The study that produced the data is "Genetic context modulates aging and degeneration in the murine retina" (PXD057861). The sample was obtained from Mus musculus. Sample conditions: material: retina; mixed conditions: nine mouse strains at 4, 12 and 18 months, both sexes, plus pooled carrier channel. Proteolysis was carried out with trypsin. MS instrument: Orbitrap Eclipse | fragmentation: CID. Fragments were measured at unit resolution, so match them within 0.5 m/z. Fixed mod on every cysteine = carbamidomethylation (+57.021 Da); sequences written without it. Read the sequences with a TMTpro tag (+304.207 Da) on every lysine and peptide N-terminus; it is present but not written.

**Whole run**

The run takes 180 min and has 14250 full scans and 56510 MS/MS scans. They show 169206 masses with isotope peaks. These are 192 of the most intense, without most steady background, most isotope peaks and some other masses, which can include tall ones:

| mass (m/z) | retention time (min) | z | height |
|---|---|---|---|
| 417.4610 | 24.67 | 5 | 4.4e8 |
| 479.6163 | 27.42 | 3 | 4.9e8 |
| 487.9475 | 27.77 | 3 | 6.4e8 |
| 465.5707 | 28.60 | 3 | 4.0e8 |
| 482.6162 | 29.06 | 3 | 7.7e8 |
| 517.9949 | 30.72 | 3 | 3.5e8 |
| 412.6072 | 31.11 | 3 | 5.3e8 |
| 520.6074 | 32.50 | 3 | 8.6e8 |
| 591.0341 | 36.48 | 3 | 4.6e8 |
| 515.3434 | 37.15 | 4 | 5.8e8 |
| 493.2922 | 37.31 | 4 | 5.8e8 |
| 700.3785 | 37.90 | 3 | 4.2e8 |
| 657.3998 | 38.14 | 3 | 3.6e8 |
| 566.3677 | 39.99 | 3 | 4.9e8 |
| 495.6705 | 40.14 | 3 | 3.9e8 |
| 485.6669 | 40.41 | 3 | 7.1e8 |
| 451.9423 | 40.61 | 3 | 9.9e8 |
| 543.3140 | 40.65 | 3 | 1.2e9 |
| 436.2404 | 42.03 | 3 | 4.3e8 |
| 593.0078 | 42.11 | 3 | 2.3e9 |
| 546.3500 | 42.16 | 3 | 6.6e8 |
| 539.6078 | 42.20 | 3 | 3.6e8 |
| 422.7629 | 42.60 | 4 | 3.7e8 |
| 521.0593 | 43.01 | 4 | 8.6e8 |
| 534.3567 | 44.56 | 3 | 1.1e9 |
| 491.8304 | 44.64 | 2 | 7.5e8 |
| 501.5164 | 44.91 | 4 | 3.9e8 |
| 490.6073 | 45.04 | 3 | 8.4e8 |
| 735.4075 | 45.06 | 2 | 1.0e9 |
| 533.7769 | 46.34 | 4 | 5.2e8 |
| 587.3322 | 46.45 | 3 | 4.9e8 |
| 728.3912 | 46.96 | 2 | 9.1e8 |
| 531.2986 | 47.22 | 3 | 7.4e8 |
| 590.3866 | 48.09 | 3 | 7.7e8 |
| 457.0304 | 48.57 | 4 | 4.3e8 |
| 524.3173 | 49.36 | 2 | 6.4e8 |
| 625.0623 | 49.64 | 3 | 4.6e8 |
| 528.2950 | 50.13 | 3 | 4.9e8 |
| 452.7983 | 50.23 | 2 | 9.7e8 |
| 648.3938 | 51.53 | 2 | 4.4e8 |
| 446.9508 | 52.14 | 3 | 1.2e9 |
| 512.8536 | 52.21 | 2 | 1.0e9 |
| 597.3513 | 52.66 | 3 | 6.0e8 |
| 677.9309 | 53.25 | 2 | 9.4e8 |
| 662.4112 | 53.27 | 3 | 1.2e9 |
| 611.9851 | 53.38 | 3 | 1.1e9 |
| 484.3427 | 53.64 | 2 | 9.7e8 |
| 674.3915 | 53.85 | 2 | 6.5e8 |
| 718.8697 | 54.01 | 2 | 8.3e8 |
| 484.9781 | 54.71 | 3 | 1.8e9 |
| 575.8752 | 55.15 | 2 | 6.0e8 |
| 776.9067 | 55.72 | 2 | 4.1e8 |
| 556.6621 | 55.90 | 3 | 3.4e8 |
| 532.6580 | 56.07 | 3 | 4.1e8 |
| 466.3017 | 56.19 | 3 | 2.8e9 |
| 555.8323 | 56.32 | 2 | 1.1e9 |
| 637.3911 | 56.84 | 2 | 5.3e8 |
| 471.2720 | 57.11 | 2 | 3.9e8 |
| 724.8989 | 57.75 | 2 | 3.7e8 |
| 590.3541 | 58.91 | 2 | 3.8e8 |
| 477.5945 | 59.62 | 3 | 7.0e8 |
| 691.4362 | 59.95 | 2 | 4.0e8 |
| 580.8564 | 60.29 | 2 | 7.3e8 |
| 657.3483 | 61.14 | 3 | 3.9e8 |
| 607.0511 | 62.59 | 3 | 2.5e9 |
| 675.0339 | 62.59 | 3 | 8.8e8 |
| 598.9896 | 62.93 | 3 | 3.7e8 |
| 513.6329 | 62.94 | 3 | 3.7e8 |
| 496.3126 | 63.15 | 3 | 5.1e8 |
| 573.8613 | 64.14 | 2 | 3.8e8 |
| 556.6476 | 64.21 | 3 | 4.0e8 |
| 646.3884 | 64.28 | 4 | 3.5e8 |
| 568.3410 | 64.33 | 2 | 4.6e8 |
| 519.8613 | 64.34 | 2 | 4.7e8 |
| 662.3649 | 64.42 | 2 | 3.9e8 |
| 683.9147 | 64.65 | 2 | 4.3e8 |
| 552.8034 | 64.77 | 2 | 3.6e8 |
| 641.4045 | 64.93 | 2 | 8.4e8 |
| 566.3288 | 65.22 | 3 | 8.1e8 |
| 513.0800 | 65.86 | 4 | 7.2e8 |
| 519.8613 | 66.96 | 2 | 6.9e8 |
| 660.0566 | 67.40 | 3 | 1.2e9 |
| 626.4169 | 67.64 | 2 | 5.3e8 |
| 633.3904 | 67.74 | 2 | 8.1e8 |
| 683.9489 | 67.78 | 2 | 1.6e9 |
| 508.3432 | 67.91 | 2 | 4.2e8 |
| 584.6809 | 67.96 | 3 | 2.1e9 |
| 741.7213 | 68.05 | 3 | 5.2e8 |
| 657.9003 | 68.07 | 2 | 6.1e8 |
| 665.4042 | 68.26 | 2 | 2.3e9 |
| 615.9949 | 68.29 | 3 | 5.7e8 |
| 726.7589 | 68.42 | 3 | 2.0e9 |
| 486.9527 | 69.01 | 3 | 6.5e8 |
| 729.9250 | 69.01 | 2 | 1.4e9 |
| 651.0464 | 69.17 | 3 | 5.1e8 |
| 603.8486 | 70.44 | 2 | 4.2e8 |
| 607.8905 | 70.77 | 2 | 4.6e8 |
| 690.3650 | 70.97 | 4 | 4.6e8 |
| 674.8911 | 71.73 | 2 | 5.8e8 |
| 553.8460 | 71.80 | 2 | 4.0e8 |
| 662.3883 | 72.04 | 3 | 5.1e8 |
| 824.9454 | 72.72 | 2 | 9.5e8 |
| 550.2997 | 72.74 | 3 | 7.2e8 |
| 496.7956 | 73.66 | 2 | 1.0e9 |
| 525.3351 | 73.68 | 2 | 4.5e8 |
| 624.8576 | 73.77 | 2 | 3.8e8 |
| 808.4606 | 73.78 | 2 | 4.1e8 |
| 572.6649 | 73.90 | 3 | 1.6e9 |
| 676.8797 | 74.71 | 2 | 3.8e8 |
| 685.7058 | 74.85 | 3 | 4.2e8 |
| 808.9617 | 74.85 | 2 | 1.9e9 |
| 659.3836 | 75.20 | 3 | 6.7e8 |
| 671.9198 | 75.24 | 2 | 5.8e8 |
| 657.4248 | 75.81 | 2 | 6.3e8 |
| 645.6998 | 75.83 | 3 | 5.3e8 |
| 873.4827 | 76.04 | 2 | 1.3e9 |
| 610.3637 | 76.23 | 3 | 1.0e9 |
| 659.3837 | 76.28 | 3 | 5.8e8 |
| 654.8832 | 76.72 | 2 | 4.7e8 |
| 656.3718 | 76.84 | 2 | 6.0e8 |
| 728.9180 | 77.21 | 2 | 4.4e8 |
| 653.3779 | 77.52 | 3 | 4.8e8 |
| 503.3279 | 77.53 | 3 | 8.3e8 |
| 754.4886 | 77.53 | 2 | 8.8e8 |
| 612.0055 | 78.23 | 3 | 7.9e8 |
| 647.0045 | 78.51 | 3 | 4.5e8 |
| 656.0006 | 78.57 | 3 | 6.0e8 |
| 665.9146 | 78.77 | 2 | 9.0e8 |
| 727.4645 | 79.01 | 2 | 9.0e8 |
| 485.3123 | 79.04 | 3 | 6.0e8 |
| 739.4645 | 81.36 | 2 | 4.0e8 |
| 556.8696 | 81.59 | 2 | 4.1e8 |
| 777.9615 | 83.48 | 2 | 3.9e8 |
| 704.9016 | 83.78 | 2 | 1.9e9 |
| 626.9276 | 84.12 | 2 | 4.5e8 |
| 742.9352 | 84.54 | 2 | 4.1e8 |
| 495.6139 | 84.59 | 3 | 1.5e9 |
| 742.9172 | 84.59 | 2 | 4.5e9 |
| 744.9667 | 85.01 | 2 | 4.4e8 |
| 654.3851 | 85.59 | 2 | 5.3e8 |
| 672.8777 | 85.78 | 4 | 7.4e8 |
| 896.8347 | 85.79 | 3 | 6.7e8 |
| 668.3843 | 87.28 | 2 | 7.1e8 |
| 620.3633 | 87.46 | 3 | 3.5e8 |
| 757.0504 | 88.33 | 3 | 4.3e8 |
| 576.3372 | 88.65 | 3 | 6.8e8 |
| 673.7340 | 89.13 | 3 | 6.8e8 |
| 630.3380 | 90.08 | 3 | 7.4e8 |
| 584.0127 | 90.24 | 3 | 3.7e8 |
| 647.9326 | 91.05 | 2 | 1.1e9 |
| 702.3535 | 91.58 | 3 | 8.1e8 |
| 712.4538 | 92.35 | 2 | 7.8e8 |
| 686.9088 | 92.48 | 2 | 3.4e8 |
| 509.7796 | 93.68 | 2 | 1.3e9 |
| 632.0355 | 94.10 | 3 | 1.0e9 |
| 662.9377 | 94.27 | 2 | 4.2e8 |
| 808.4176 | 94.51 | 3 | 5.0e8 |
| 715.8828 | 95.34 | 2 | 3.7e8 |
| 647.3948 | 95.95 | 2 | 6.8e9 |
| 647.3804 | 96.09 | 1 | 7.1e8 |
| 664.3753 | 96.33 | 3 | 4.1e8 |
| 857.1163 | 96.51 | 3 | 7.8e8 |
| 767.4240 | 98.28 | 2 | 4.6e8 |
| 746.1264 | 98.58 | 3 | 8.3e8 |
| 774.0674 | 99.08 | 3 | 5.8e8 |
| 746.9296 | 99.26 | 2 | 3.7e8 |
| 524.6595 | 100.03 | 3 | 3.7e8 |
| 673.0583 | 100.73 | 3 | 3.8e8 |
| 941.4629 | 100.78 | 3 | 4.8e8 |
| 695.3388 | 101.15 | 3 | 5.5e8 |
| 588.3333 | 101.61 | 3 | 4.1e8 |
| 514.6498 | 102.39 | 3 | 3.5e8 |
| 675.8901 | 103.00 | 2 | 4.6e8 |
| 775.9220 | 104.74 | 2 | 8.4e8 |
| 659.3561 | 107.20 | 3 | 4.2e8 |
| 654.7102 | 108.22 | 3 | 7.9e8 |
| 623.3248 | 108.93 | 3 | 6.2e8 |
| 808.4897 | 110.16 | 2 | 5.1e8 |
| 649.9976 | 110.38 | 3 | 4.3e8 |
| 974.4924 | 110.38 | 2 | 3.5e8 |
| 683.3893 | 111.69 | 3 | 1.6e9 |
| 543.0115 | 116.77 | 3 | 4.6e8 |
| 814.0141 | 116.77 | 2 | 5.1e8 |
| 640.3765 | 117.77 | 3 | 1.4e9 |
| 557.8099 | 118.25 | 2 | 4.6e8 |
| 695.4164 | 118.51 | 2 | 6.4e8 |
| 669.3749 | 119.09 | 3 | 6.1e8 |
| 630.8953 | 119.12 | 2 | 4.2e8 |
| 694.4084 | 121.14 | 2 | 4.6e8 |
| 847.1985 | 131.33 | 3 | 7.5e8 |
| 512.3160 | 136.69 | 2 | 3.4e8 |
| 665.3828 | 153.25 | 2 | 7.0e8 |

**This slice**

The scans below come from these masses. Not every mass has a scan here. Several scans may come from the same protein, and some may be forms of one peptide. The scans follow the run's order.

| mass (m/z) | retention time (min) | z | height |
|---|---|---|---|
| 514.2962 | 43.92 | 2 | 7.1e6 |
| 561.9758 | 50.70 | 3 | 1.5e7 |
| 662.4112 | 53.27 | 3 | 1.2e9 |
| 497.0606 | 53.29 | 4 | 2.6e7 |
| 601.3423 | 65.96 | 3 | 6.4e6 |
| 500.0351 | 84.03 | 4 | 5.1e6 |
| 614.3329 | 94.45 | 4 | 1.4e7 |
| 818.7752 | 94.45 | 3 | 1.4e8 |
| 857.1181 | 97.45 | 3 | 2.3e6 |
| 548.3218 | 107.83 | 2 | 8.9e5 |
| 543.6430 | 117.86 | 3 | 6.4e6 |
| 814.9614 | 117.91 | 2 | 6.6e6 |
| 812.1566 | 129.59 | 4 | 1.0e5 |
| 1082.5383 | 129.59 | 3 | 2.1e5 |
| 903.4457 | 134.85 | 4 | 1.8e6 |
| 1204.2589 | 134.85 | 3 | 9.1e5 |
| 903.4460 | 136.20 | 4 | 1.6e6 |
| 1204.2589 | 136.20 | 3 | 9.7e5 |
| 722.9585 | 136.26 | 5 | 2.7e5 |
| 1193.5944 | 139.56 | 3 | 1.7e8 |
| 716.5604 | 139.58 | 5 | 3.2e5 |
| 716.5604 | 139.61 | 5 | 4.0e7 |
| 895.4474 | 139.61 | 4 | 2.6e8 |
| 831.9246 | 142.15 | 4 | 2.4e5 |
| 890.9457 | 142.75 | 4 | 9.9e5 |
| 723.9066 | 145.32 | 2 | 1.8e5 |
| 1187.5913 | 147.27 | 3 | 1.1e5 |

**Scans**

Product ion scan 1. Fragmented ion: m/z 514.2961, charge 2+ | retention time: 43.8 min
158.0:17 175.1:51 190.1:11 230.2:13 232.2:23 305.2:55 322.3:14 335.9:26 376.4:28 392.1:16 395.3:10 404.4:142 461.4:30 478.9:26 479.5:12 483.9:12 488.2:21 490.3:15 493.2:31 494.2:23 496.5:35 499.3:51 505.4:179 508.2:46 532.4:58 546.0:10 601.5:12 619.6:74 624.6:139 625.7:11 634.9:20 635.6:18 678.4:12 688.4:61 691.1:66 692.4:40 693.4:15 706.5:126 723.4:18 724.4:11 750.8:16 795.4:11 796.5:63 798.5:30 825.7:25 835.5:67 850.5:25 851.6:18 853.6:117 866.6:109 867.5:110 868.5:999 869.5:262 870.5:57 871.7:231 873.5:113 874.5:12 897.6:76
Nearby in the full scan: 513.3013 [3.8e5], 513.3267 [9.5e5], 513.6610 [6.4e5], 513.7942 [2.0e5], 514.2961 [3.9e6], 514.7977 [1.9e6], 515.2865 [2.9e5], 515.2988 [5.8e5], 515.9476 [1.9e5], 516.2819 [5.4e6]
Peptide call: VGASSFR (99%)
Marked peaks:
158.0 17 ?
175.1 51 y1
190.1 11 ?
230.2 13 ?
232.2 23 ?
305.2 55 y2-NH3
322.3 14 ?
335.9 26 ?
376.4 28 a1
392.1 16 ?
395.3 10 ?
404.4 142 b1
461.4 30 b2
478.9 26 ?
479.5 12 ?
483.9 12 ?
488.2 21 ?
490.3 15 ?
493.2 31 ?
494.2 23 ?
496.5 35 y4
499.3 51 ?
505.4 179 precursor-H2O++
508.2 46 ?
532.4 58 b3
546.0 10 ?
601.5 12 ?
619.6 74 b4
624.6 139 y6
625.7 11 y6 iso1
634.9 20 ?
635.6 18 ?
678.4 12 ?
688.4 61 b5-H2O
691.1 66 ?
692.4 40 ?
693.4 15 ?
706.5 126 b5
723.4 18 ?
724.4 11 ?
750.8 16 ?
795.4 11 ?
796.5 63 ?
798.5 30 ?
825.7 25 a6
835.5 67 b6-H2O
850.5 25 ?
851.6 18 ?
853.6 117 b6
866.6 109 ?
867.5 110 ?
868.5 999 ?
869.5 262 ?
870.5 57 ?
871.7 231 ?
873.5 113 ?
874.5 12 ?
897.6 76 ?

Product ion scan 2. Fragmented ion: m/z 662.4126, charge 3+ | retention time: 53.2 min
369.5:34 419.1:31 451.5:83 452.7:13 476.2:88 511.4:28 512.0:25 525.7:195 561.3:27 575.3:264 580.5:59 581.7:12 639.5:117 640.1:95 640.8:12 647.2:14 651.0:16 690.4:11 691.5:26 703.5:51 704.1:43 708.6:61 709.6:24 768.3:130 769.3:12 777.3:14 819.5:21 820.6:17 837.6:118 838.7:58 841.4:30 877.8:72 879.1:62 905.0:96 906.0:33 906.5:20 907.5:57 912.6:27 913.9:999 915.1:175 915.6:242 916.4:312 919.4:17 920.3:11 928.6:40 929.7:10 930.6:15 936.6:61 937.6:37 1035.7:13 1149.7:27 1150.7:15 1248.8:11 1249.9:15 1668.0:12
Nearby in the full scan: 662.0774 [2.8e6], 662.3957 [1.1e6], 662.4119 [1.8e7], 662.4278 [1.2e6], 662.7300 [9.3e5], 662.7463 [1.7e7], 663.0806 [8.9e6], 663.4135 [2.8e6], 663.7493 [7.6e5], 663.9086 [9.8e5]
Peptide call: KVNVVEQEK (99%)
Marked peaks:
369.5 34 b1++
419.1 31 b2++
451.5 83 y1
452.7 13 y1 iso1
476.2 88 b3++
511.4 28 ?
512.0 25 ?
525.7 195 b4++
561.3 27 ?
575.3 264 b5++
580.5 59 y2
581.7 12 y2 iso1
639.5 117 b6++
640.1 95 ?
640.8 12 ?
647.2 14 ?
651.0 16 ?
690.4 11 ?
691.5 26 y3-NH3
703.5 51 b7++
704.1 43 ?
708.6 61 y3
709.6 24 ?
768.3 130 b8++
769.3 12 ?
777.3 14 ?
819.5 21 ?
820.6 17 ?
837.6 118 y4
838.7 58 y4 iso1
841.4 30 ?
877.8 72 ?
879.1 62 ?
905.0 96 ?
906.0 33 ?
906.5 20 ?
907.5 57 ?
912.6 27 ?
913.9 999 ?
915.1 175 ?
915.6 242 ?
916.4 312 ?
919.4 17 ?
920.3 11 ?
928.6 40 ?
929.7 10 ?
930.6 15 ?
936.6 61 y5
937.6 37 y5 iso1
1035.7 13 y6
1149.7 27 y7
1150.7 15 y7 iso1
1248.8 11 y8
1249.9 15 ?
1668.0 12 ?

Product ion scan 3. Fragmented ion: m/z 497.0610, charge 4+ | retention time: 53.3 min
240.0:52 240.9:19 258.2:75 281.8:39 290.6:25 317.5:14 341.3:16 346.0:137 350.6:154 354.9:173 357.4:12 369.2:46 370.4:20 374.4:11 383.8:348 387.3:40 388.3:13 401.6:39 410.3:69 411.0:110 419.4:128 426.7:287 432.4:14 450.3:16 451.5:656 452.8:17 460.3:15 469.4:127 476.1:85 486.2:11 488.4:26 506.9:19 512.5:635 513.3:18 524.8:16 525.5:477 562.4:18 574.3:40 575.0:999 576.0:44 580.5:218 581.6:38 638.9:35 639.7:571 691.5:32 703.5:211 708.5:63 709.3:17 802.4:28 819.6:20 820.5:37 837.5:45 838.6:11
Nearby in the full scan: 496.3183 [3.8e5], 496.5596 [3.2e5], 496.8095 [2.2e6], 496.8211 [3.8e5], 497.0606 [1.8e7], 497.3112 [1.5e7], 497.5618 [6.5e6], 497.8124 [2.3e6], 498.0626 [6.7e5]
The same neutral mass as scan 2, in a different charge state and at about the same time. Shared peaks include that scan's b4++, b5++, b6++, b7++, y1, y2, y3 and y4.
Peptide call: KVNVVEQEK (99%)
Marked peaks:
240.0 52 ?
240.9 19 ?
258.2 75 ?
281.8 39 ?
290.6 25 ?
317.5 14 ?
341.3 16 ?
346.0 137 ?
350.6 154 ?
354.9 173 y3++
357.4 12 ?
369.2 46 ?
370.4 20 ?
374.4 11 ?
383.8 348 ?
387.3 40 ?
388.3 13 ?
401.6 39 ?
410.3 69 ?
411.0 110 ?
419.4 128 y4++
426.7 287 ?
432.4 14 ?
450.3 16 ?
451.5 656 y1
452.8 17 ?
460.3 15 ?
469.4 127 ?
476.1 85 b3++
486.2 11 ?
488.4 26 ?
506.9 19 ?
512.5 635 ?
513.3 18 ?
524.8 16 ?
525.5 477 b4++
562.4 18 ?
574.3 40 ?
575.0 999 b5++
576.0 44 ?
580.5 218 y2
581.6 38 y2 iso1
638.9 35 ?
639.7 571 b6++
691.5 32 y3-NH3
703.5 211 b7++
708.5 63 y3
709.3 17 y3 iso1
802.4 28 ?
819.6 20 ?
820.5 37 ?
837.5 45 y4
838.6 11 y4 iso1

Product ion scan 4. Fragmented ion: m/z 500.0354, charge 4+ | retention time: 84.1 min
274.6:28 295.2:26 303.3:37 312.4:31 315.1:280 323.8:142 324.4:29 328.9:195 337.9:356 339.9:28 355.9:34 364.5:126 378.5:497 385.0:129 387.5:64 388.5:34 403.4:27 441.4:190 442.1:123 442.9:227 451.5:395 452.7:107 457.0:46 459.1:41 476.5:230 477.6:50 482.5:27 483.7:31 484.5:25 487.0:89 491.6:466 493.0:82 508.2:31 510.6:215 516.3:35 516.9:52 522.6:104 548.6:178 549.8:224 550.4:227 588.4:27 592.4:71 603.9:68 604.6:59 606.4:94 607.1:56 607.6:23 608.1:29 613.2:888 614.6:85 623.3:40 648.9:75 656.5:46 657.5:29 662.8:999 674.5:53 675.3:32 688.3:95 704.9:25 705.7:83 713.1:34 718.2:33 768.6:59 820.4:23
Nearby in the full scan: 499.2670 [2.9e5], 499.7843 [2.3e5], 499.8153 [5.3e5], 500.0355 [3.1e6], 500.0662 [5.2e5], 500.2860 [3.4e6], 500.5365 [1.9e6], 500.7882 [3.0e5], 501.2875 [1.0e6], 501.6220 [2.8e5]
Peptide call: unidentified

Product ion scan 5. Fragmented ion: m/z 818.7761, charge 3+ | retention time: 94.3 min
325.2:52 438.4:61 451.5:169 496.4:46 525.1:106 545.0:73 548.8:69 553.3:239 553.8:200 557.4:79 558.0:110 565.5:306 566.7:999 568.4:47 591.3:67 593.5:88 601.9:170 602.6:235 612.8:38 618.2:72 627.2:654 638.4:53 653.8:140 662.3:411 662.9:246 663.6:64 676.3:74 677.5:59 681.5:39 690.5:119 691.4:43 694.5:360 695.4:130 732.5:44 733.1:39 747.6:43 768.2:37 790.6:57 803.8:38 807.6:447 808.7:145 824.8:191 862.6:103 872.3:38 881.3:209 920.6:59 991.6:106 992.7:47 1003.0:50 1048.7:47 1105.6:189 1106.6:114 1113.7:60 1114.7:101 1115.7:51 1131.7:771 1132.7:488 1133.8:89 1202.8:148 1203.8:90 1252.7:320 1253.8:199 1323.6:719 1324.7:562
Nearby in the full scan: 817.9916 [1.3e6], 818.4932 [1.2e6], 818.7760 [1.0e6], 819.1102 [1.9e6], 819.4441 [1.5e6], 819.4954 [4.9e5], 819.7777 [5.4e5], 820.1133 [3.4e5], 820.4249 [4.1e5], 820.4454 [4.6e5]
Peptide call: ATNVGDEGGFAPNILENK (99%)
Marked peaks:
325.2 52 ?
438.4 61 ?
451.5 169 y1
496.4 46 ?
525.1 106 ?
545.0 73 ?
548.8 69 ?
553.3 239 b9++
553.8 200 ?
557.4 79 ?
558.0 110 ?
565.5 306 y2
566.7 999 y7++
568.4 47 ?
591.3 67 b3
593.5 88 ?
601.9 170 y8++
602.6 235 ?
612.8 38 ?
618.2 72 ?
627.2 654 b10++
638.4 53 ?
653.8 140 ?
662.3 411 b11++
662.9 246 ?
663.6 64 ?
676.3 74 ?
677.5 59 ?
681.5 39 ?
690.5 119 b4
691.4 43 b4 iso1
694.5 360 y3
695.4 130 y3 iso1
732.5 44 y11++
733.1 39 ?
747.6 43 b5
768.2 37 b13++
790.6 57 y4-NH3
803.8 38 ?
807.6 447 y4
808.7 145 y4 iso1
824.8 191 b14++
862.6 103 b6
872.3 38 ?
881.3 209 b15++
920.6 59 y5
991.6 106 b7
992.7 47 b7 iso1
1003.0 50 ?
1048.7 47 b8
1105.6 189 b9
1106.6 114 b9 iso1
1113.7 60 y7-H2O
1114.7 101 y7-NH3
1115.7 51 y7-NH3 iso1
1131.7 771 y7
1132.7 488 y7 iso1
1133.8 89 ?
1202.8 148 y8
1203.8 90 y8 iso1
1252.7 320 b10
1253.8 199 b10 iso1
1323.6 719 b11
1324.7 562 b11 iso1

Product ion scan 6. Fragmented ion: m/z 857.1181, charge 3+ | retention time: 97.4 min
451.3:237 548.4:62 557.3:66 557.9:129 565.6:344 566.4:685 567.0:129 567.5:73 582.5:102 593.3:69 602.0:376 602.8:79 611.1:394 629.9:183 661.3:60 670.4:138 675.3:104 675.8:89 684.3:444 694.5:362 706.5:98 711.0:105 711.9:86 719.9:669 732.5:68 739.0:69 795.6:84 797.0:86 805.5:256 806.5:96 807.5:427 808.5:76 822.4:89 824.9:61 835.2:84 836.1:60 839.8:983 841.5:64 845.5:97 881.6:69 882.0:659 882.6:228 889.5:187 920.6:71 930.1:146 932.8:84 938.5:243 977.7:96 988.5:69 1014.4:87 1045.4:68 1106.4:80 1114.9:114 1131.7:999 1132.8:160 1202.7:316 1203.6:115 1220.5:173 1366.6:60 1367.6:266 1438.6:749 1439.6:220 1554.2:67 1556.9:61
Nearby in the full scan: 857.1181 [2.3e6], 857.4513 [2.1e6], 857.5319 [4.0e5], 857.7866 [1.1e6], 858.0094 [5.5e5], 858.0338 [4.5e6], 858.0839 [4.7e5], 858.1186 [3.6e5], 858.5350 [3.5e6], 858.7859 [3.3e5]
Against scan 5, this peptide measures about 115.03 Da heavier. The peaks in common include scan 5's y2, y3, y4, y5, y7, y7++, y8 and y11++. Moved by the same mass, divided by the ion's charge: that scan's b3 to 706.5 (b4 here), b4 to 805.5 (b5 here), b7 to 1106.4 (b8 here), b9 to 1220.5 (b10 here), b9++ to 611.1 (b10++ here).
Peptide call: DATNVGDEGGFAPNILENK (99%)
Marked peaks:
451.3 237 y1
548.4 62 y2-NH3
557.3 66 ?
557.9 129 ?
565.6 344 y2
566.4 685 y7++
567.0 129 ?
567.5 73 ?
582.5 102 b9++
593.3 69 ?
602.0 376 b10-H2O++ or y8++
602.8 79 ?
611.1 394 b10++
629.9 183 ?
661.3 60 ?
670.4 138 ?
675.3 104 y9++ or b11-H2O++
675.8 89 ?
684.3 444 b11++
694.5 362 y3
706.5 98 b4
711.0 105 b12-H2O++
711.9 86 ?
719.9 669 b12++
732.5 68 y11++
739.0 69 ?
795.6 84 ?
797.0 86 y12++
805.5 256 b5
806.5 96 b5 iso1
807.5 427 y4
808.5 76 y4 iso1
822.4 89 ?
824.9 61 ?
835.2 84 ?
836.1 60 ?
839.8 983 ?
841.5 64 ?
845.5 97 y13-H2O++ or b6-NH3
881.6 69 ?
882.0 659 b15++
882.6 228 ?
889.5 187 ?
920.6 71 y5
930.1 146 ?
932.8 84 y15++
938.5 243 b16++
977.7 96 ?
988.5 69 ?
1014.4 87 ?
1045.4 68 ?
1106.4 80 b8
1114.9 114 ?
1131.7 999 y7
1132.8 160 y7 iso1
1202.7 316 y8
1203.6 115 y8 iso1
1220.5 173 b10
1366.6 60 ?
1367.6 266 b11
1438.6 749 b12
1439.6 220 b12 iso1
1554.2 67 ?
1556.9 61 ?

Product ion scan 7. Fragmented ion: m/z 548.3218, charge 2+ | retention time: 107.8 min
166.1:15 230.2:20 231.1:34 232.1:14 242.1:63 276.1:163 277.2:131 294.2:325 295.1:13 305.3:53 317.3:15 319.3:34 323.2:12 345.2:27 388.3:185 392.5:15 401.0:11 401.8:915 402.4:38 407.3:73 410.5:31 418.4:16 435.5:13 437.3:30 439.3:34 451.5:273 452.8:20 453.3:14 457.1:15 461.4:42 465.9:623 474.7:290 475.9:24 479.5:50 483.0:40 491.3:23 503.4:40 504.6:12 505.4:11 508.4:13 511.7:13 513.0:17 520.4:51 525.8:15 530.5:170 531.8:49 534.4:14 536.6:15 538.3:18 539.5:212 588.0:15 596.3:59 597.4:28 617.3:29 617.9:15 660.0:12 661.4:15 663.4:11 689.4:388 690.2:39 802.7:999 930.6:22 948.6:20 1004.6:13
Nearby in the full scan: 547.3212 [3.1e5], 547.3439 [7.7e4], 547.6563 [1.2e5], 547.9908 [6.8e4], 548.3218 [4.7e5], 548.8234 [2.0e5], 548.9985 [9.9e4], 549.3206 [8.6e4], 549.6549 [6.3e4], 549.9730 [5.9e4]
Peptide call: SSPLIQF (98%)
Marked peaks:
166.1 15 ?
230.2 20 ?
231.1 34 ?
232.1 14 ?
242.1 63 ?
276.1 163 y2-H2O
277.2 131 ?
294.2 325 y2
295.1 13 ?
305.3 53 ?
317.3 15 ?
319.3 34 ?
323.2 12 ?
345.2 27 ?
388.3 185 ?
392.5 15 ?
401.0 11 ?
401.8 915 ?
402.4 38 ?
407.3 73 y3
410.5 31 ?
418.4 16 ?
435.5 13 ?
437.3 30 ?
439.3 34 ?
451.5 273 a2
452.8 20 ?
453.3 14 ?
457.1 15 ?
461.4 42 b2-H2O
465.9 623 ?
474.7 290 ?
475.9 24 ?
479.5 50 ?
483.0 40 ?
491.3 23 ?
503.4 40 y4-NH3
504.6 12 ?
505.4 11 ?
508.4 13 ?
511.7 13 ?
513.0 17 ?
520.4 51 y4
525.8 15 ?
530.5 170 ?
531.8 49 ?
534.4 14 ?
536.6 15 ?
538.3 18 ?
539.5 212 precursor-H2O++
588.0 15 ?
596.3 59 ?
597.4 28 ?
617.3 29 y5
617.9 15 ?
660.0 12 ?
661.4 15 ?
663.4 11 ?
689.4 388 b4
690.2 39 ?
802.7 999 b5
930.6 22 b6
948.6 20 ?
1004.6 13 ?

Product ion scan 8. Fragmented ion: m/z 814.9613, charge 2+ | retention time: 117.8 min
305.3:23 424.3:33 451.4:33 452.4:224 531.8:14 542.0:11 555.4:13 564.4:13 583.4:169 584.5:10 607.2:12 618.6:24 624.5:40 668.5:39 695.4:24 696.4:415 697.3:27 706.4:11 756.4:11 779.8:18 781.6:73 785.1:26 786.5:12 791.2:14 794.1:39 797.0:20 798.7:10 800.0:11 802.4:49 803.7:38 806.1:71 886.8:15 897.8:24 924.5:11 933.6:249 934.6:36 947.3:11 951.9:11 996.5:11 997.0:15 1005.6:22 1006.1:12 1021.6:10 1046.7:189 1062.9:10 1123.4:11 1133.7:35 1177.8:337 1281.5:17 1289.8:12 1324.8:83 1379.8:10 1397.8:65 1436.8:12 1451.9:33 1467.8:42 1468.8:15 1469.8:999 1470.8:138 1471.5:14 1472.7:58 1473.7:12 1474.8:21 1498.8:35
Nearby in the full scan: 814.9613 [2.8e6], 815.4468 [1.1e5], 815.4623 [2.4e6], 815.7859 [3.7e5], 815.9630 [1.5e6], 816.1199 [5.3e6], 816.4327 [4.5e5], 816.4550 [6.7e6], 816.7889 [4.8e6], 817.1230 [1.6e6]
Relative to scan 1, this peptide measures about 601.33 Da heavier. Recurring here: that scan's y6. Moved by the same mass: scan 1's b1 to 1005.6 (b6 here), b3 to 1133.7 (b8 here).
Peptide call: FMILPVGASSFR (99%)
Marked peaks:
305.3 23 y2-NH3
424.3 33 a1
451.4 33 ?
452.4 224 b1
531.8 14 ?
542.0 11 ?
555.4 13 ?
564.4 13 ?
583.4 169 b2
584.5 10 b2 iso1
607.2 12 ?
618.6 24 ?
624.5 40 y6
668.5 39 a3
695.4 24 ?
696.4 415 b3
697.3 27 b3 iso1
706.4 11 ?
756.4 11 ?
779.8 18 ?
781.6 73 a4
785.1 26 ?
786.5 12 ?
791.2 14 ?
794.1 39 ?
797.0 20 ?
798.7 10 ?
800.0 11 ?
802.4 49 y8-H2O
803.7 38 ?
806.1 71 precursor-H2O++
886.8 15 ?
897.8 24 ?
924.5 11 ?
933.6 249 y9
934.6 36 y9 iso1
947.3 11 ?
951.9 11 ?
996.5 11 ?
997.0 15 ?
1005.6 22 b6
1006.1 12 ?
1021.6 10 ?
1046.7 189 y10
1062.9 10 ?
1123.4 11 ?
1133.7 35 b8
1177.8 337 y11
1281.5 17 ?
1289.8 12 ?
1324.8 83 ?
1379.8 10 ?
1397.8 65 ?
1436.8 12 ?
1451.9 33 ?
1467.8 42 ?
1468.8 15 ?
1469.8 999 ?
1470.8 138 ?
1471.5 14 ?
1472.7 58 ?
1473.7 12 ?
1474.8 21 ?
1498.8 35 ?

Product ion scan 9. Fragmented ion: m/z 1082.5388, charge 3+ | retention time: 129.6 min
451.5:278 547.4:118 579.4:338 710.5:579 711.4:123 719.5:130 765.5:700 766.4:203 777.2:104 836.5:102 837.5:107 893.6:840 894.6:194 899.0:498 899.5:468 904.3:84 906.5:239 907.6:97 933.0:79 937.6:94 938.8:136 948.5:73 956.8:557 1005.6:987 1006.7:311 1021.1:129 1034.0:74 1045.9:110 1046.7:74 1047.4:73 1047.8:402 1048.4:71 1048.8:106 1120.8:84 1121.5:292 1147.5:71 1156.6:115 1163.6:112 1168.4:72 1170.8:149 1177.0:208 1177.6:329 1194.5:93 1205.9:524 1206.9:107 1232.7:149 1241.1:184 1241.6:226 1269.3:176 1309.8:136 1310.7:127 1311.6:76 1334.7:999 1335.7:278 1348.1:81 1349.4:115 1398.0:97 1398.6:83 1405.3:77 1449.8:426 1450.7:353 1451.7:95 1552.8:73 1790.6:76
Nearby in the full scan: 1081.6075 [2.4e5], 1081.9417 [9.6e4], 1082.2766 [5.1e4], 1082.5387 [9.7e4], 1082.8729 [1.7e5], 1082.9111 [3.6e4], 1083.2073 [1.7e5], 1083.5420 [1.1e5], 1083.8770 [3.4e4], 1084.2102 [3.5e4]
Peptide call: QNYPVVSIEDPFDQDDWGAWQK (99%)
Marked peaks:
451.5 278 y1
547.4 118 b2
579.4 338 y2
710.5 579 b3
711.4 123 b3 iso1
719.5 130 y9++
765.5 700 y3
766.4 203 y3 iso1
777.2 104 y10++
836.5 102 y4
837.5 107 ?
893.6 840 y5
894.6 194 y5 iso1
899.0 498 y12++
899.5 468 ?
904.3 84 ?
906.5 239 b5
907.6 97 b5 iso1
933.0 79 ?
937.6 94 ?
938.8 136 ?
948.5 73 ?
956.8 557 y13++
1005.6 987 b6
1006.7 311 b6 iso1
1021.1 129 y14++
1034.0 74 ?
1045.9 110 ?
1046.7 74 ?
1047.4 73 ?
1047.8 402 ?
1048.4 71 ?
1048.8 106 ?
1120.8 84 ?
1121.5 292 y16++
1147.5 71 ?
1156.6 115 ?
1163.6 112 ?
1168.4 72 b17-H2O++
1170.8 149 y17++
1177.0 208 b17++
1177.6 329 ?
1194.5 93 y7
1205.9 524 b18++ or b8
1206.9 107 ?
1232.7 149 ?
1241.1 184 b19++
1241.6 226 ?
1269.3 176 ?
1309.8 136 y8
1310.7 127 y8 iso1
1311.6 76 ?
1334.7 999 ?
1335.7 278 ?
1348.1 81 ?
1349.4 115 ?
1398.0 97 b21++ or y21-H2O++
1398.6 83 ?
1405.3 77 ?
1449.8 426 b10
1450.7 353 b10 iso1
1451.7 95 ?
1552.8 73 y10
1790.6 76 ?

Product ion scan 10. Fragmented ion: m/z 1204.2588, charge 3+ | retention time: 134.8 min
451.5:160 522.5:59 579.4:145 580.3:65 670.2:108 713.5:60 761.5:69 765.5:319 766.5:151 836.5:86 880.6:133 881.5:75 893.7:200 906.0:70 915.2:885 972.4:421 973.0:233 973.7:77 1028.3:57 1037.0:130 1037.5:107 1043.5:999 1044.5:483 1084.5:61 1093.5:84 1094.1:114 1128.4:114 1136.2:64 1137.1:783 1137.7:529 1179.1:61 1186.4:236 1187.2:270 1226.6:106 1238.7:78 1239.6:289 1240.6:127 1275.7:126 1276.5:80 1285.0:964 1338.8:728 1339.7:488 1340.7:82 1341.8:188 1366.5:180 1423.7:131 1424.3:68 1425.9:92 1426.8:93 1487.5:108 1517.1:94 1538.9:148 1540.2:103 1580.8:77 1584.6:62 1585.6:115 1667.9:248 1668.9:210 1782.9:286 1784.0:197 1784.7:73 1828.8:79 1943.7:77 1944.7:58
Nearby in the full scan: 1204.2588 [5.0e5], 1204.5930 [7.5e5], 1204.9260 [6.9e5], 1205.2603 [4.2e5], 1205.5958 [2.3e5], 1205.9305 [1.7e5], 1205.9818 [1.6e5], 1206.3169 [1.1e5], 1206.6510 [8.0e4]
Compared with scan 9, the neutral mass is about 365.16 Da heavier. The peaks in common include that scan's y1, y2, y3, y4 and y5.
Peptide call: SFVQNYPVVSIEDPFDQDDW[+31.9898]GAWQK (90%)
Marked peaks:
451.5 160 y1
522.5 59 ?
579.4 145 y2
580.3 65 y2 iso1
670.2 108 ?
713.5 60 b10++
761.5 69 ?
765.5 319 y3
766.5 151 ?
836.5 86 y4
880.6 133 b5
881.5 75 b5 iso1
893.7 200 y5
906.0 70 y12-H2O++
915.2 885 y12++
972.4 421 y13++
973.0 233 ?
973.7 77 ?
1028.3 57 ?
1037.0 130 y14++
1037.5 107 ?
1043.5 999 b6
1044.5 483 b6 iso1
1084.5 61 y15-H2O++
1093.5 84 y15++
1094.1 114 ?
1128.4 114 ?
1136.2 64 ?
1137.1 783 y16++
1137.7 529 ?
1179.1 61 ?
1186.4 236 y17++
1187.2 270 ?
1226.6 106 y7
1238.7 78 ?
1239.6 289 b8
1240.6 127 b8 iso1
1275.7 126 y19-H2O++
1276.5 80 ?
1285.0 964 y19++
1338.8 728 b9
1339.7 488 b9 iso1
1340.7 82 ?
1341.8 188 y8
1366.5 180 y20++
1423.7 131 ?
1424.3 68 ?
1425.9 92 b10
1426.8 93 b10 iso1
1487.5 108 y22++
1517.1 94 b23++
1538.9 148 b11
1540.2 103 ?
1580.8 77 b24++
1584.6 62 y10
1585.6 115 ?
1667.9 248 b12
1668.9 210 b12 iso1
1782.9 286 b13
1784.0 197 b13 iso1
1784.7 73 ?
1828.8 79 y12
1943.7 77 ?
1944.7 58 ?

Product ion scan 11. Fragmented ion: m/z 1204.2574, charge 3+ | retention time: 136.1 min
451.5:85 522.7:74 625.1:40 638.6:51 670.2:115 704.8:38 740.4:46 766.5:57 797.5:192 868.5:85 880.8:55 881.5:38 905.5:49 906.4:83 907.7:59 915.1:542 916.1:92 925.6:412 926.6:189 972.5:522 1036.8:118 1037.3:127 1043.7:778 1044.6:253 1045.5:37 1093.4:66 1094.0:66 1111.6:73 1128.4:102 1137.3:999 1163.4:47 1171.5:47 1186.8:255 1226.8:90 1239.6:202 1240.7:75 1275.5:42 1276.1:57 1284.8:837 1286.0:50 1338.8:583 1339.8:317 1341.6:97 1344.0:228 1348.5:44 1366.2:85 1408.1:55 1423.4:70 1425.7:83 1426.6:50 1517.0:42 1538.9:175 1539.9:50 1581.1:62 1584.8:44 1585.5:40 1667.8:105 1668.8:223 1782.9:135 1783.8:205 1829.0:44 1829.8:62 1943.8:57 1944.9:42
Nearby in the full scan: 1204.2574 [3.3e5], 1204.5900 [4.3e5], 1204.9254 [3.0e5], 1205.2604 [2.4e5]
The same precursor as scan 10. A modification may sit on another residue here, which would move the fragments between the two sites. Shared peaks include scan 10's y12, y12++, y13++, y14++, y16++, y17++, y19++ and y20++.
Peptide call: SFVQNYPVVSIEDPFDQDDWGAW[+31.9898]QK (90%)
Marked peaks:
451.5 85 y1
522.7 74 ?
625.1 40 ?
638.6 51 b3
670.2 115 b9++
704.8 38 ?
740.4 46 ?
766.5 57 b4
797.5 192 y3
868.5 85 y4
880.8 55 ?
881.5 38 ?
905.5 49 ?
906.4 83 y12-NH3++ or y12-H2O++
907.7 59 ?
915.1 542 y12++
916.1 92 ?
925.6 412 y5
926.6 189 y5 iso1
972.5 522 y13++
1036.8 118 ?
1037.3 127 y14++
1043.7 778 b6
1044.6 253 b6 iso1
1045.5 37 ?
1093.4 66 ?
1094.0 66 ?
1111.6 73 y6
1128.4 102 y16-H2O++ or y16-NH3++
1137.3 999 y16++
1163.4 47 ?
1171.5 47 ?
1186.8 255 y17++
1226.8 90 y7
1239.6 202 b8
1240.7 75 b8 iso1
1275.5 42 ?
1276.1 57 ?
1284.8 837 y19++
1286.0 50 ?
1338.8 583 b9
1339.8 317 b9 iso1
1341.6 97 y8
1344.0 228 b20++
1348.5 44 ?
1366.2 85 y20++
1408.1 55 ?
1423.4 70 y21++
1425.7 83 b10
1426.6 50 b10 iso1
1517.0 42 b23++
1538.9 175 b11
1539.9 50 b11 iso1
1581.1 62 b24++
1584.8 44 y10
1585.5 40 ?
1667.8 105 b12
1668.8 223 ?
1782.9 135 b13
1783.8 205 ?
1829.0 44 y12
1829.8 62 y12 iso1
1943.8 57 y13
1944.9 42 y13 iso1

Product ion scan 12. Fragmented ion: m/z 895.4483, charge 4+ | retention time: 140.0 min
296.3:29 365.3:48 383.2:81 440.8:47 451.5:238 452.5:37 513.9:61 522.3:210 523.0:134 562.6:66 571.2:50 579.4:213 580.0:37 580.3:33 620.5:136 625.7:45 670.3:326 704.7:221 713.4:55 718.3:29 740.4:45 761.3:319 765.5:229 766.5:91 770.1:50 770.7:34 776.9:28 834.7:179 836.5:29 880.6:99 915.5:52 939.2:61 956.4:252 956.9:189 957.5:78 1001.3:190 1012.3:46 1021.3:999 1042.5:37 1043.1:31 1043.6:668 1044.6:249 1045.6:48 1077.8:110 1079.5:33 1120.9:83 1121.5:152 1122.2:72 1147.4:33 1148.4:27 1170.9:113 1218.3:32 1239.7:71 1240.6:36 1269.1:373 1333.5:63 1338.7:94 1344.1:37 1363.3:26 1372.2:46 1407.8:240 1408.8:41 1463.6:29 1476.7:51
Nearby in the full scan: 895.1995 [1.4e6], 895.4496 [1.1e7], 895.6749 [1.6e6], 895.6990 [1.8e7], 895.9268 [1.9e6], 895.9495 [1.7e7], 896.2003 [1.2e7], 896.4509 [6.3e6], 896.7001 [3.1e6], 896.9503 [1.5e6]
Relative to scan 11, this peptide measures about 31.99 Da lighter. Recurring here: that scan's b6, b8, b9, b9++ and y1. Shifted by that mass, divided by the ion's charge: that scan's y3 to 765.5, y4 to 836.5, y6 to 1079.5, y13++ to 956.4, y14++ to 1021.3.
Peptide call: SFVQNYPVVSIEDPFDQDDWGAWQK (99%)
Marked peaks:
296.3 29 ?
365.3 48 ?
383.2 81 y3++
440.8 47 ?
451.5 238 y1
452.5 37 y1 iso1
513.9 61 ?
522.3 210 b6++ or b2-NH3
523.0 134 ?
562.6 66 ?
571.2 50 ?
579.4 213 y2
580.0 37 ?
580.3 33 ?
620.5 136 b3-H2O
625.7 45 ?
670.3 326 b9++
704.7 221 ?
713.4 55 ?
718.3 29 ?
740.4 45 ?
761.3 319 ?
765.5 229 y3
766.5 91 ?
770.1 50 ?
770.7 34 ?
776.9 28 y10++
834.7 179 b12++
836.5 29 y4
880.6 99 b5
915.5 52 ?
939.2 61 ?
956.4 252 y13++
956.9 189 ?
957.5 78 ?
1001.3 190 ?
1012.3 46 ?
1021.3 999 y14++
1042.5 37 ?
1043.1 31 ?
1043.6 668 b6
1044.6 249 b6 iso1
1045.6 48 ?
1077.8 110 y15++
1079.5 33 y6
1120.9 83 y16++
1121.5 152 ?
1122.2 72 ?
1147.4 33 ?
1148.4 27 ?
1170.9 113 y17++
1218.3 32 ?
1239.7 71 b8
1240.6 36 b8 iso1
1269.1 373 y19++
1333.5 63 ?
1338.7 94 b9
1344.1 37 ?
1363.3 26 b21-H2O++
1372.2 46 b21++
1407.8 240 b10-H2O or b22++
1408.8 41 ?
1463.6 29 ?
1476.7 51 ?

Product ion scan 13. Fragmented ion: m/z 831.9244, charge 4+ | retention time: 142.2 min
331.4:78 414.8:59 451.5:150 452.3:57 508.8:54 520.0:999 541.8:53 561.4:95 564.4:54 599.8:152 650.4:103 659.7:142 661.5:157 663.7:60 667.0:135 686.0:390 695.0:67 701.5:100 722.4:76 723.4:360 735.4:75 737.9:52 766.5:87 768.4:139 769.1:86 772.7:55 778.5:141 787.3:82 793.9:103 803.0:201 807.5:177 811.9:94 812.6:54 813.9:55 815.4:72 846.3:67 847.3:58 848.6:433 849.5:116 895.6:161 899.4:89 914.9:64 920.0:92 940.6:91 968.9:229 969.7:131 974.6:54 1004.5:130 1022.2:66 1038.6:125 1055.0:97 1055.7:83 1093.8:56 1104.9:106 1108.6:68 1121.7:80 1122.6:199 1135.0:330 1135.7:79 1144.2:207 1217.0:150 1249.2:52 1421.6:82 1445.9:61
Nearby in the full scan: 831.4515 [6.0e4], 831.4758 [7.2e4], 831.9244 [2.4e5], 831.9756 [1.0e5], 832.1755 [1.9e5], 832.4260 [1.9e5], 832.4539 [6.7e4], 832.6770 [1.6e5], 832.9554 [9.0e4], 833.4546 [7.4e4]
Peptide call: SDVEIPATVTAFSFEDDSAPLS[+79.9663]PLK (98%)
Marked peaks:
331.4 78 y3++
414.8 59 y4++
451.5 150 y1
452.3 57 y1 iso1
508.8 54 ?
520.0 999 y6++
541.8 53 ?
561.4 95 ?
564.4 54 y2
599.8 152 ?
650.4 103 ?
659.7 142 b10++
661.5 157 y3
663.7 60 ?
667.0 135 ?
686.0 390 ?
695.0 67 ?
701.5 100 ?
722.4 76 ?
723.4 360 ?
735.4 75 b4
737.9 52 ?
766.5 87 ?
768.4 139 b12++
769.1 86 ?
772.7 55 ?
778.5 141 y11++
787.3 82 ?
793.9 103 ?
803.0 201 y12-H3PO4++ or b13-H2O++
807.5 177 precursor-H3PO4++++
811.9 94 b13++
812.6 54 ?
813.9 55 ?
815.4 72 ?
846.3 67 ?
847.3 58 ?
848.6 433 b5
849.5 116 b5 iso1
895.6 161 y13++
899.4 89 ?
914.9 64 ?
920.0 92 ?
940.6 91 y6-H3PO4
968.9 229 y14++
969.7 131 ?
974.6 54 ?
1004.5 130 y15++
1022.2 66 ?
1038.6 125 y6
1055.0 97 y16++
1055.7 83 ?
1093.8 56 ?
1104.9 106 y17++
1108.6 68 b18++
1121.7 80 ?
1122.6 199 ?
1135.0 330 b19-H2O++
1135.7 79 ?
1144.2 207 b19++
1217.0 150 b9
1249.2 52 b21++
1421.6 82 ?
1445.9 61 ?

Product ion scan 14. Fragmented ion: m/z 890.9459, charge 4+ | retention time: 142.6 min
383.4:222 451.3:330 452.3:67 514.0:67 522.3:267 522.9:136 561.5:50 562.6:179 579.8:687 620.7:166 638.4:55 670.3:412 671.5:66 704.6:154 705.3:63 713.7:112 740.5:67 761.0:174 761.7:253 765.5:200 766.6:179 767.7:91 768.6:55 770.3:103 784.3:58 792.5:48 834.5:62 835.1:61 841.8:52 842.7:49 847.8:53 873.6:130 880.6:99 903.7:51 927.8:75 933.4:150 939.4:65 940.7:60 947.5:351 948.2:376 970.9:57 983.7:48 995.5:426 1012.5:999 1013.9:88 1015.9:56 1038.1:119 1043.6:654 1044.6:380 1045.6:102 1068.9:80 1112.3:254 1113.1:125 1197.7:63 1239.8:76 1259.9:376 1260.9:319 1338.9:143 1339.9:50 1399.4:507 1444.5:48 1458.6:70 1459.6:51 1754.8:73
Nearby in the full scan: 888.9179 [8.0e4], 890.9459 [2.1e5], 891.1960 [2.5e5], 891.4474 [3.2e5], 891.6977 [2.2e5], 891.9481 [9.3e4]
Peptide call: SFVQNYPVVSIEDPFDQD[-18.0106]DWGAWQK (25%); else SFVQNYPVVSIEDPFD[-18.0106]QDDWGAWQK (25%); else SFVQNYPVVSIEDPFDQDD[-18.0106]WGAWQK (25%); else something else (25%)
The peaks do not settle the modification site.
Marked peaks, assuming the first:
383.4 222 y3++
451.3 330 y1
452.3 67 y1 iso1
514.0 67 ?
522.3 267 b6++ or b2-NH3
522.9 136 ?
561.5 50 y2-H2O
562.6 179 y2-NH3
579.8 687 y2
620.7 166 b8++ or b3-H2O
638.4 55 b3
670.3 412 b9++
671.5 66 ?
704.6 154 ?
705.3 63 ?
713.7 112 b10++
740.5 67 ?
761.0 174 ?
761.7 253 ?
765.5 200 y3
766.6 179 ?
767.7 91 ?
768.6 55 ?
770.3 103 b11++
784.3 58 ?
792.5 48 ?
834.5 62 b12++
835.1 61 ?
841.8 52 y11++
842.7 49 ?
847.8 53 ?
873.6 130 ?
880.6 99 b5
903.7 51 ?
927.8 75 ?
933.4 150 ?
939.4 65 ?
940.7 60 b14++
947.5 351 y13++
948.2 376 ?
970.9 57 ?
983.7 48 ?
995.5 426 ?
1012.5 999 ?
1013.9 88 b15++
1015.9 56 ?
1038.1 119 ?
1043.6 654 b6
1044.6 380 b6 iso1
1045.6 102 ?
1068.9 80 y15++
1112.3 254 y16++
1113.1 125 ?
1197.7 63 ?
1239.8 76 b8
1259.9 376 y19++
1260.9 319 ?
1338.9 143 b9
1339.9 50 b9 iso1
1399.4 507 ?
1444.5 48 ?
1458.6 70 ?
1459.6 51 ?
1754.8 73 ?

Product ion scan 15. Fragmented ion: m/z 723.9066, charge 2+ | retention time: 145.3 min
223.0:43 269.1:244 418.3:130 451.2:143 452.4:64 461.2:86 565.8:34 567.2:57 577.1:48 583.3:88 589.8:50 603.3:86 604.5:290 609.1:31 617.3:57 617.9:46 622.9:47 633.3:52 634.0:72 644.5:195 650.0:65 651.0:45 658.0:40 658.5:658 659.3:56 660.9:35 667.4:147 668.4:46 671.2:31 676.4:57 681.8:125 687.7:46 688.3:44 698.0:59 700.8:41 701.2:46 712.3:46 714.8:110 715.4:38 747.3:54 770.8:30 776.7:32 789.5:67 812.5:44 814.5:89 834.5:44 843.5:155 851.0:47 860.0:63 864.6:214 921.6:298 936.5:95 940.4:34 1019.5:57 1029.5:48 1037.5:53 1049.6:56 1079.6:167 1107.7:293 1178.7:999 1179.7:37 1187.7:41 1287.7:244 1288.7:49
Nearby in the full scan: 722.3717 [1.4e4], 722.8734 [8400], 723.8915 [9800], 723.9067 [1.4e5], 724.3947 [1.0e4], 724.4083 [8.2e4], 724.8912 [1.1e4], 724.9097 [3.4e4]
Peptide call: LADLFGWAHL (99%)
Marked peaks:
223.0 43 ?
269.1 244 y2
418.3 130 b1
451.2 143 ?
452.4 64 ?
461.2 86 ?
565.8 34 ?
567.2 57 ?
577.1 48 ?
583.3 88 y5
589.8 50 ?
603.3 86 ?
604.5 290 b3
609.1 31 ?
617.3 57 ?
617.9 46 ?
622.9 47 ?
633.3 52 ?
634.0 72 ?
644.5 195 ?
650.0 65 ?
651.0 45 ?
658.0 40 ?
658.5 658 b9++
659.3 56 ?
660.9 35 ?
667.4 147 ?
668.4 46 ?
671.2 31 ?
676.4 57 ?
681.8 125 ?
687.7 46 ?
688.3 44 ?
698.0 59 ?
700.8 41 ?
701.2 46 ?
712.3 46 ?
714.8 110 precursor-H2O++
715.4 38 ?
747.3 54 ?
770.8 30 ?
776.7 32 ?
789.5 67 ?
812.5 44 ?
814.5 89 ?
834.5 44 ?
843.5 155 y7
851.0 47 ?
860.0 63 ?
864.6 214 b5
921.6 298 b6
936.5 95 ?
940.4 34 y8-H2O
1019.5 57 ?
1029.5 48 y9
1037.5 53 ?
1049.6 56 ?
1079.6 167 ?
1107.7 293 b7
1178.7 999 b8
1179.7 37 b8 iso1
1187.7 41 ?
1287.7 244 a9
1288.7 49 ?

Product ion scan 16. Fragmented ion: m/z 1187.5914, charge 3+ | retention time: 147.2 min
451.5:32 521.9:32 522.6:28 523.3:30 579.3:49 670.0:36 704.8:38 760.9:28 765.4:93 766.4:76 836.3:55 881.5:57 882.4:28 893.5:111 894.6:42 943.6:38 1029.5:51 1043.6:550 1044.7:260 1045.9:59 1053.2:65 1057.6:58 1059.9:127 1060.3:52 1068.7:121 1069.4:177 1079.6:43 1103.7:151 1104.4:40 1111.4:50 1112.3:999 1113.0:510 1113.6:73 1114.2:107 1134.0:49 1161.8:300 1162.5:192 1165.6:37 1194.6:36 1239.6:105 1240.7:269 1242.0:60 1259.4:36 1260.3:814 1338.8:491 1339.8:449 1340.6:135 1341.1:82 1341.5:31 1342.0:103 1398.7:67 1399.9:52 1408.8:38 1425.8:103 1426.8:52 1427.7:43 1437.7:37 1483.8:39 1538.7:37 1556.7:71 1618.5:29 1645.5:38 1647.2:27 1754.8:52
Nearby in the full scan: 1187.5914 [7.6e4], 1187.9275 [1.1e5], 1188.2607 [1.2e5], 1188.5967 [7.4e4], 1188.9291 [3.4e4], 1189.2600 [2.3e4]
Peptide call: SFVQNYPVVSIED[-18.0106]PFDQDDWGAWQK (30%); else SFVQNYPVVSIEDPFD[-18.0106]QDDWGAWQK (30%); else SFVQNYPVVSIE[-18.0106]DPFDQDDWGAWQK (15%); else SFVQNYPVVSIEDPFDQD[-18.0106]DWGAWQK (5%); else something else (20%)
The peaks do not settle the modification site.
Marked peaks, assuming the first:
451.5 32 y1
521.9 32 ?
522.6 28 ?
523.3 30 ?
579.3 49 y2
670.0 36 ?
704.8 38 ?
760.9 28 ?
765.4 93 y3
766.4 76 ?
836.3 55 y4
881.5 57 ?
882.4 28 ?
893.5 111 y5
894.6 42 y5 iso1
943.6 38 ?
1029.5 51 ?
1043.6 550 b6
1044.7 260 b6 iso1
1045.9 59 ?
1053.2 65 ?
1057.6 58 ?
1059.9 127 y15-H2O++ or y15-NH3++
1060.3 52 ?
1068.7 121 y15++
1069.4 177 ?
1079.6 43 y6
1103.7 151 ?
1104.4 40 ?
1111.4 50 ?
1112.3 999 y16++
1113.0 510 ?
1113.6 73 ?
1114.2 107 ?
1134.0 49 ?
1161.8 300 y17++
1162.5 192 ?
1165.6 37 ?
1194.6 36 y7
1239.6 105 b8
1240.7 269 ?
1242.0 60 ?
1259.4 36 ?
1260.3 814 ?
1338.8 491 b9
1339.8 449 b9 iso1
1340.6 135 ?
1341.1 82 y20++
1341.5 31 ?
1342.0 103 ?
1398.7 67 ?
1399.9 52 ?
1408.8 38 b10-NH3
1425.8 103 b10
1426.8 52 b10 iso1
1427.7 43 ?
1437.7 37 y9
1483.8 39 ?
1538.7 37 b11
1556.7 71 ?
1618.5 29 ?
1645.5 38 ?
1647.2 27 ?
1754.8 52 ?

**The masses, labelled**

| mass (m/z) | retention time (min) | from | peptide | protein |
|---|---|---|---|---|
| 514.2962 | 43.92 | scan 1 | VGASSFR | Eno1 |
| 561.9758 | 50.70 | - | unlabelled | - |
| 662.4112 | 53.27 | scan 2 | KVNVVEQEK | Eno1 |
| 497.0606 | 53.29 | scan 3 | KVNVVEQEK | Eno1 |
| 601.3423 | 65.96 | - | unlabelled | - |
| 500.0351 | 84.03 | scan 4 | unlabelled | - |
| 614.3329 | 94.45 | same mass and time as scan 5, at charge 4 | ATNVGDEGGFAPNILENK | Eno1 |
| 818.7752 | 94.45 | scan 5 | ATNVGDEGGFAPNILENK | Eno1 |
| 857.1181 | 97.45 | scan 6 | DATNVGDEGGFAPNILENK | Eno1 |
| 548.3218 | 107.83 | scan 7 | SSPLIQF | Ap2a2 (or a close relative) |
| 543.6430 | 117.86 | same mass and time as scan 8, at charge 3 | FMILPVGASSFR | Eno1 |
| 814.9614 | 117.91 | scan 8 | FMILPVGASSFR | Eno1 |
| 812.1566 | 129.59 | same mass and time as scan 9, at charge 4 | QNYPVVSIEDPFDQDDWGAWQK | Eno1 |
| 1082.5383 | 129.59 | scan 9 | QNYPVVSIEDPFDQDDWGAWQK | Eno1 |
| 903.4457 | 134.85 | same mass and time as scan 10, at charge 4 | SFVQNYPVVSIEDPFDQDDW[+31.9898]GAWQK | Eno1 |
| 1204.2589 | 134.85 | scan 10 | SFVQNYPVVSIEDPFDQDDW[+31.9898]GAWQK | Eno1 |
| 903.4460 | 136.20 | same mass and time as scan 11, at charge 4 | SFVQNYPVVSIEDPFDQDDWGAW[+31.9898]QK | Eno1 |
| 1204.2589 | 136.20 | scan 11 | SFVQNYPVVSIEDPFDQDDWGAW[+31.9898]QK | Eno1 |
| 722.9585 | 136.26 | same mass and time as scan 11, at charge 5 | SFVQNYPVVSIEDPFDQDDWGAW[+31.9898]QK | Eno1 |
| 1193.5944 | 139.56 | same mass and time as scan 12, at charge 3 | SFVQNYPVVSIEDPFDQDDWGAWQK | Eno1 |
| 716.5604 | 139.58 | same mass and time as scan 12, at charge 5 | SFVQNYPVVSIEDPFDQDDWGAWQK | Eno1 |
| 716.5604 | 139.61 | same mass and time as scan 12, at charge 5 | SFVQNYPVVSIEDPFDQDDWGAWQK | Eno1 |
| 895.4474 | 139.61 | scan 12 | SFVQNYPVVSIEDPFDQDDWGAWQK | Eno1 |
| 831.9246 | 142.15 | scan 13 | SDVEIPATVTAFSFEDDSAPLS[+79.9663]PLK | Add3 |
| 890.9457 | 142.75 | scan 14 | SFVQNYPVVSIEDPFDQD[-18.0106]DWGAWQK (only a guess) | Eno1, if the peptide is right |
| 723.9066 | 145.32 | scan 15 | LADLFGWAHL | Add3 |
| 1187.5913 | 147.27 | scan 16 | SFVQNYPVVSIED[-18.0106]PFDQDDWGAWQK (site uncertain) | Eno1 |

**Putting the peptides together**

- Scans 1, 2, 3, 5, 6, 8, 9, 10, 11, 12 and 16: 7 peptides of Alpha-enolase (Eno1, P17182). These scans cover residues 81-89, 168-179, 203-221 and 282-306 of its 434 residues. Scan 14 may belong here too.
- Scans 13 and 15: 2 peptides of Gamma-adducin (Add3, Q9QYB5). These scans cover residues 147-156 and 402-426 of its 706 residues.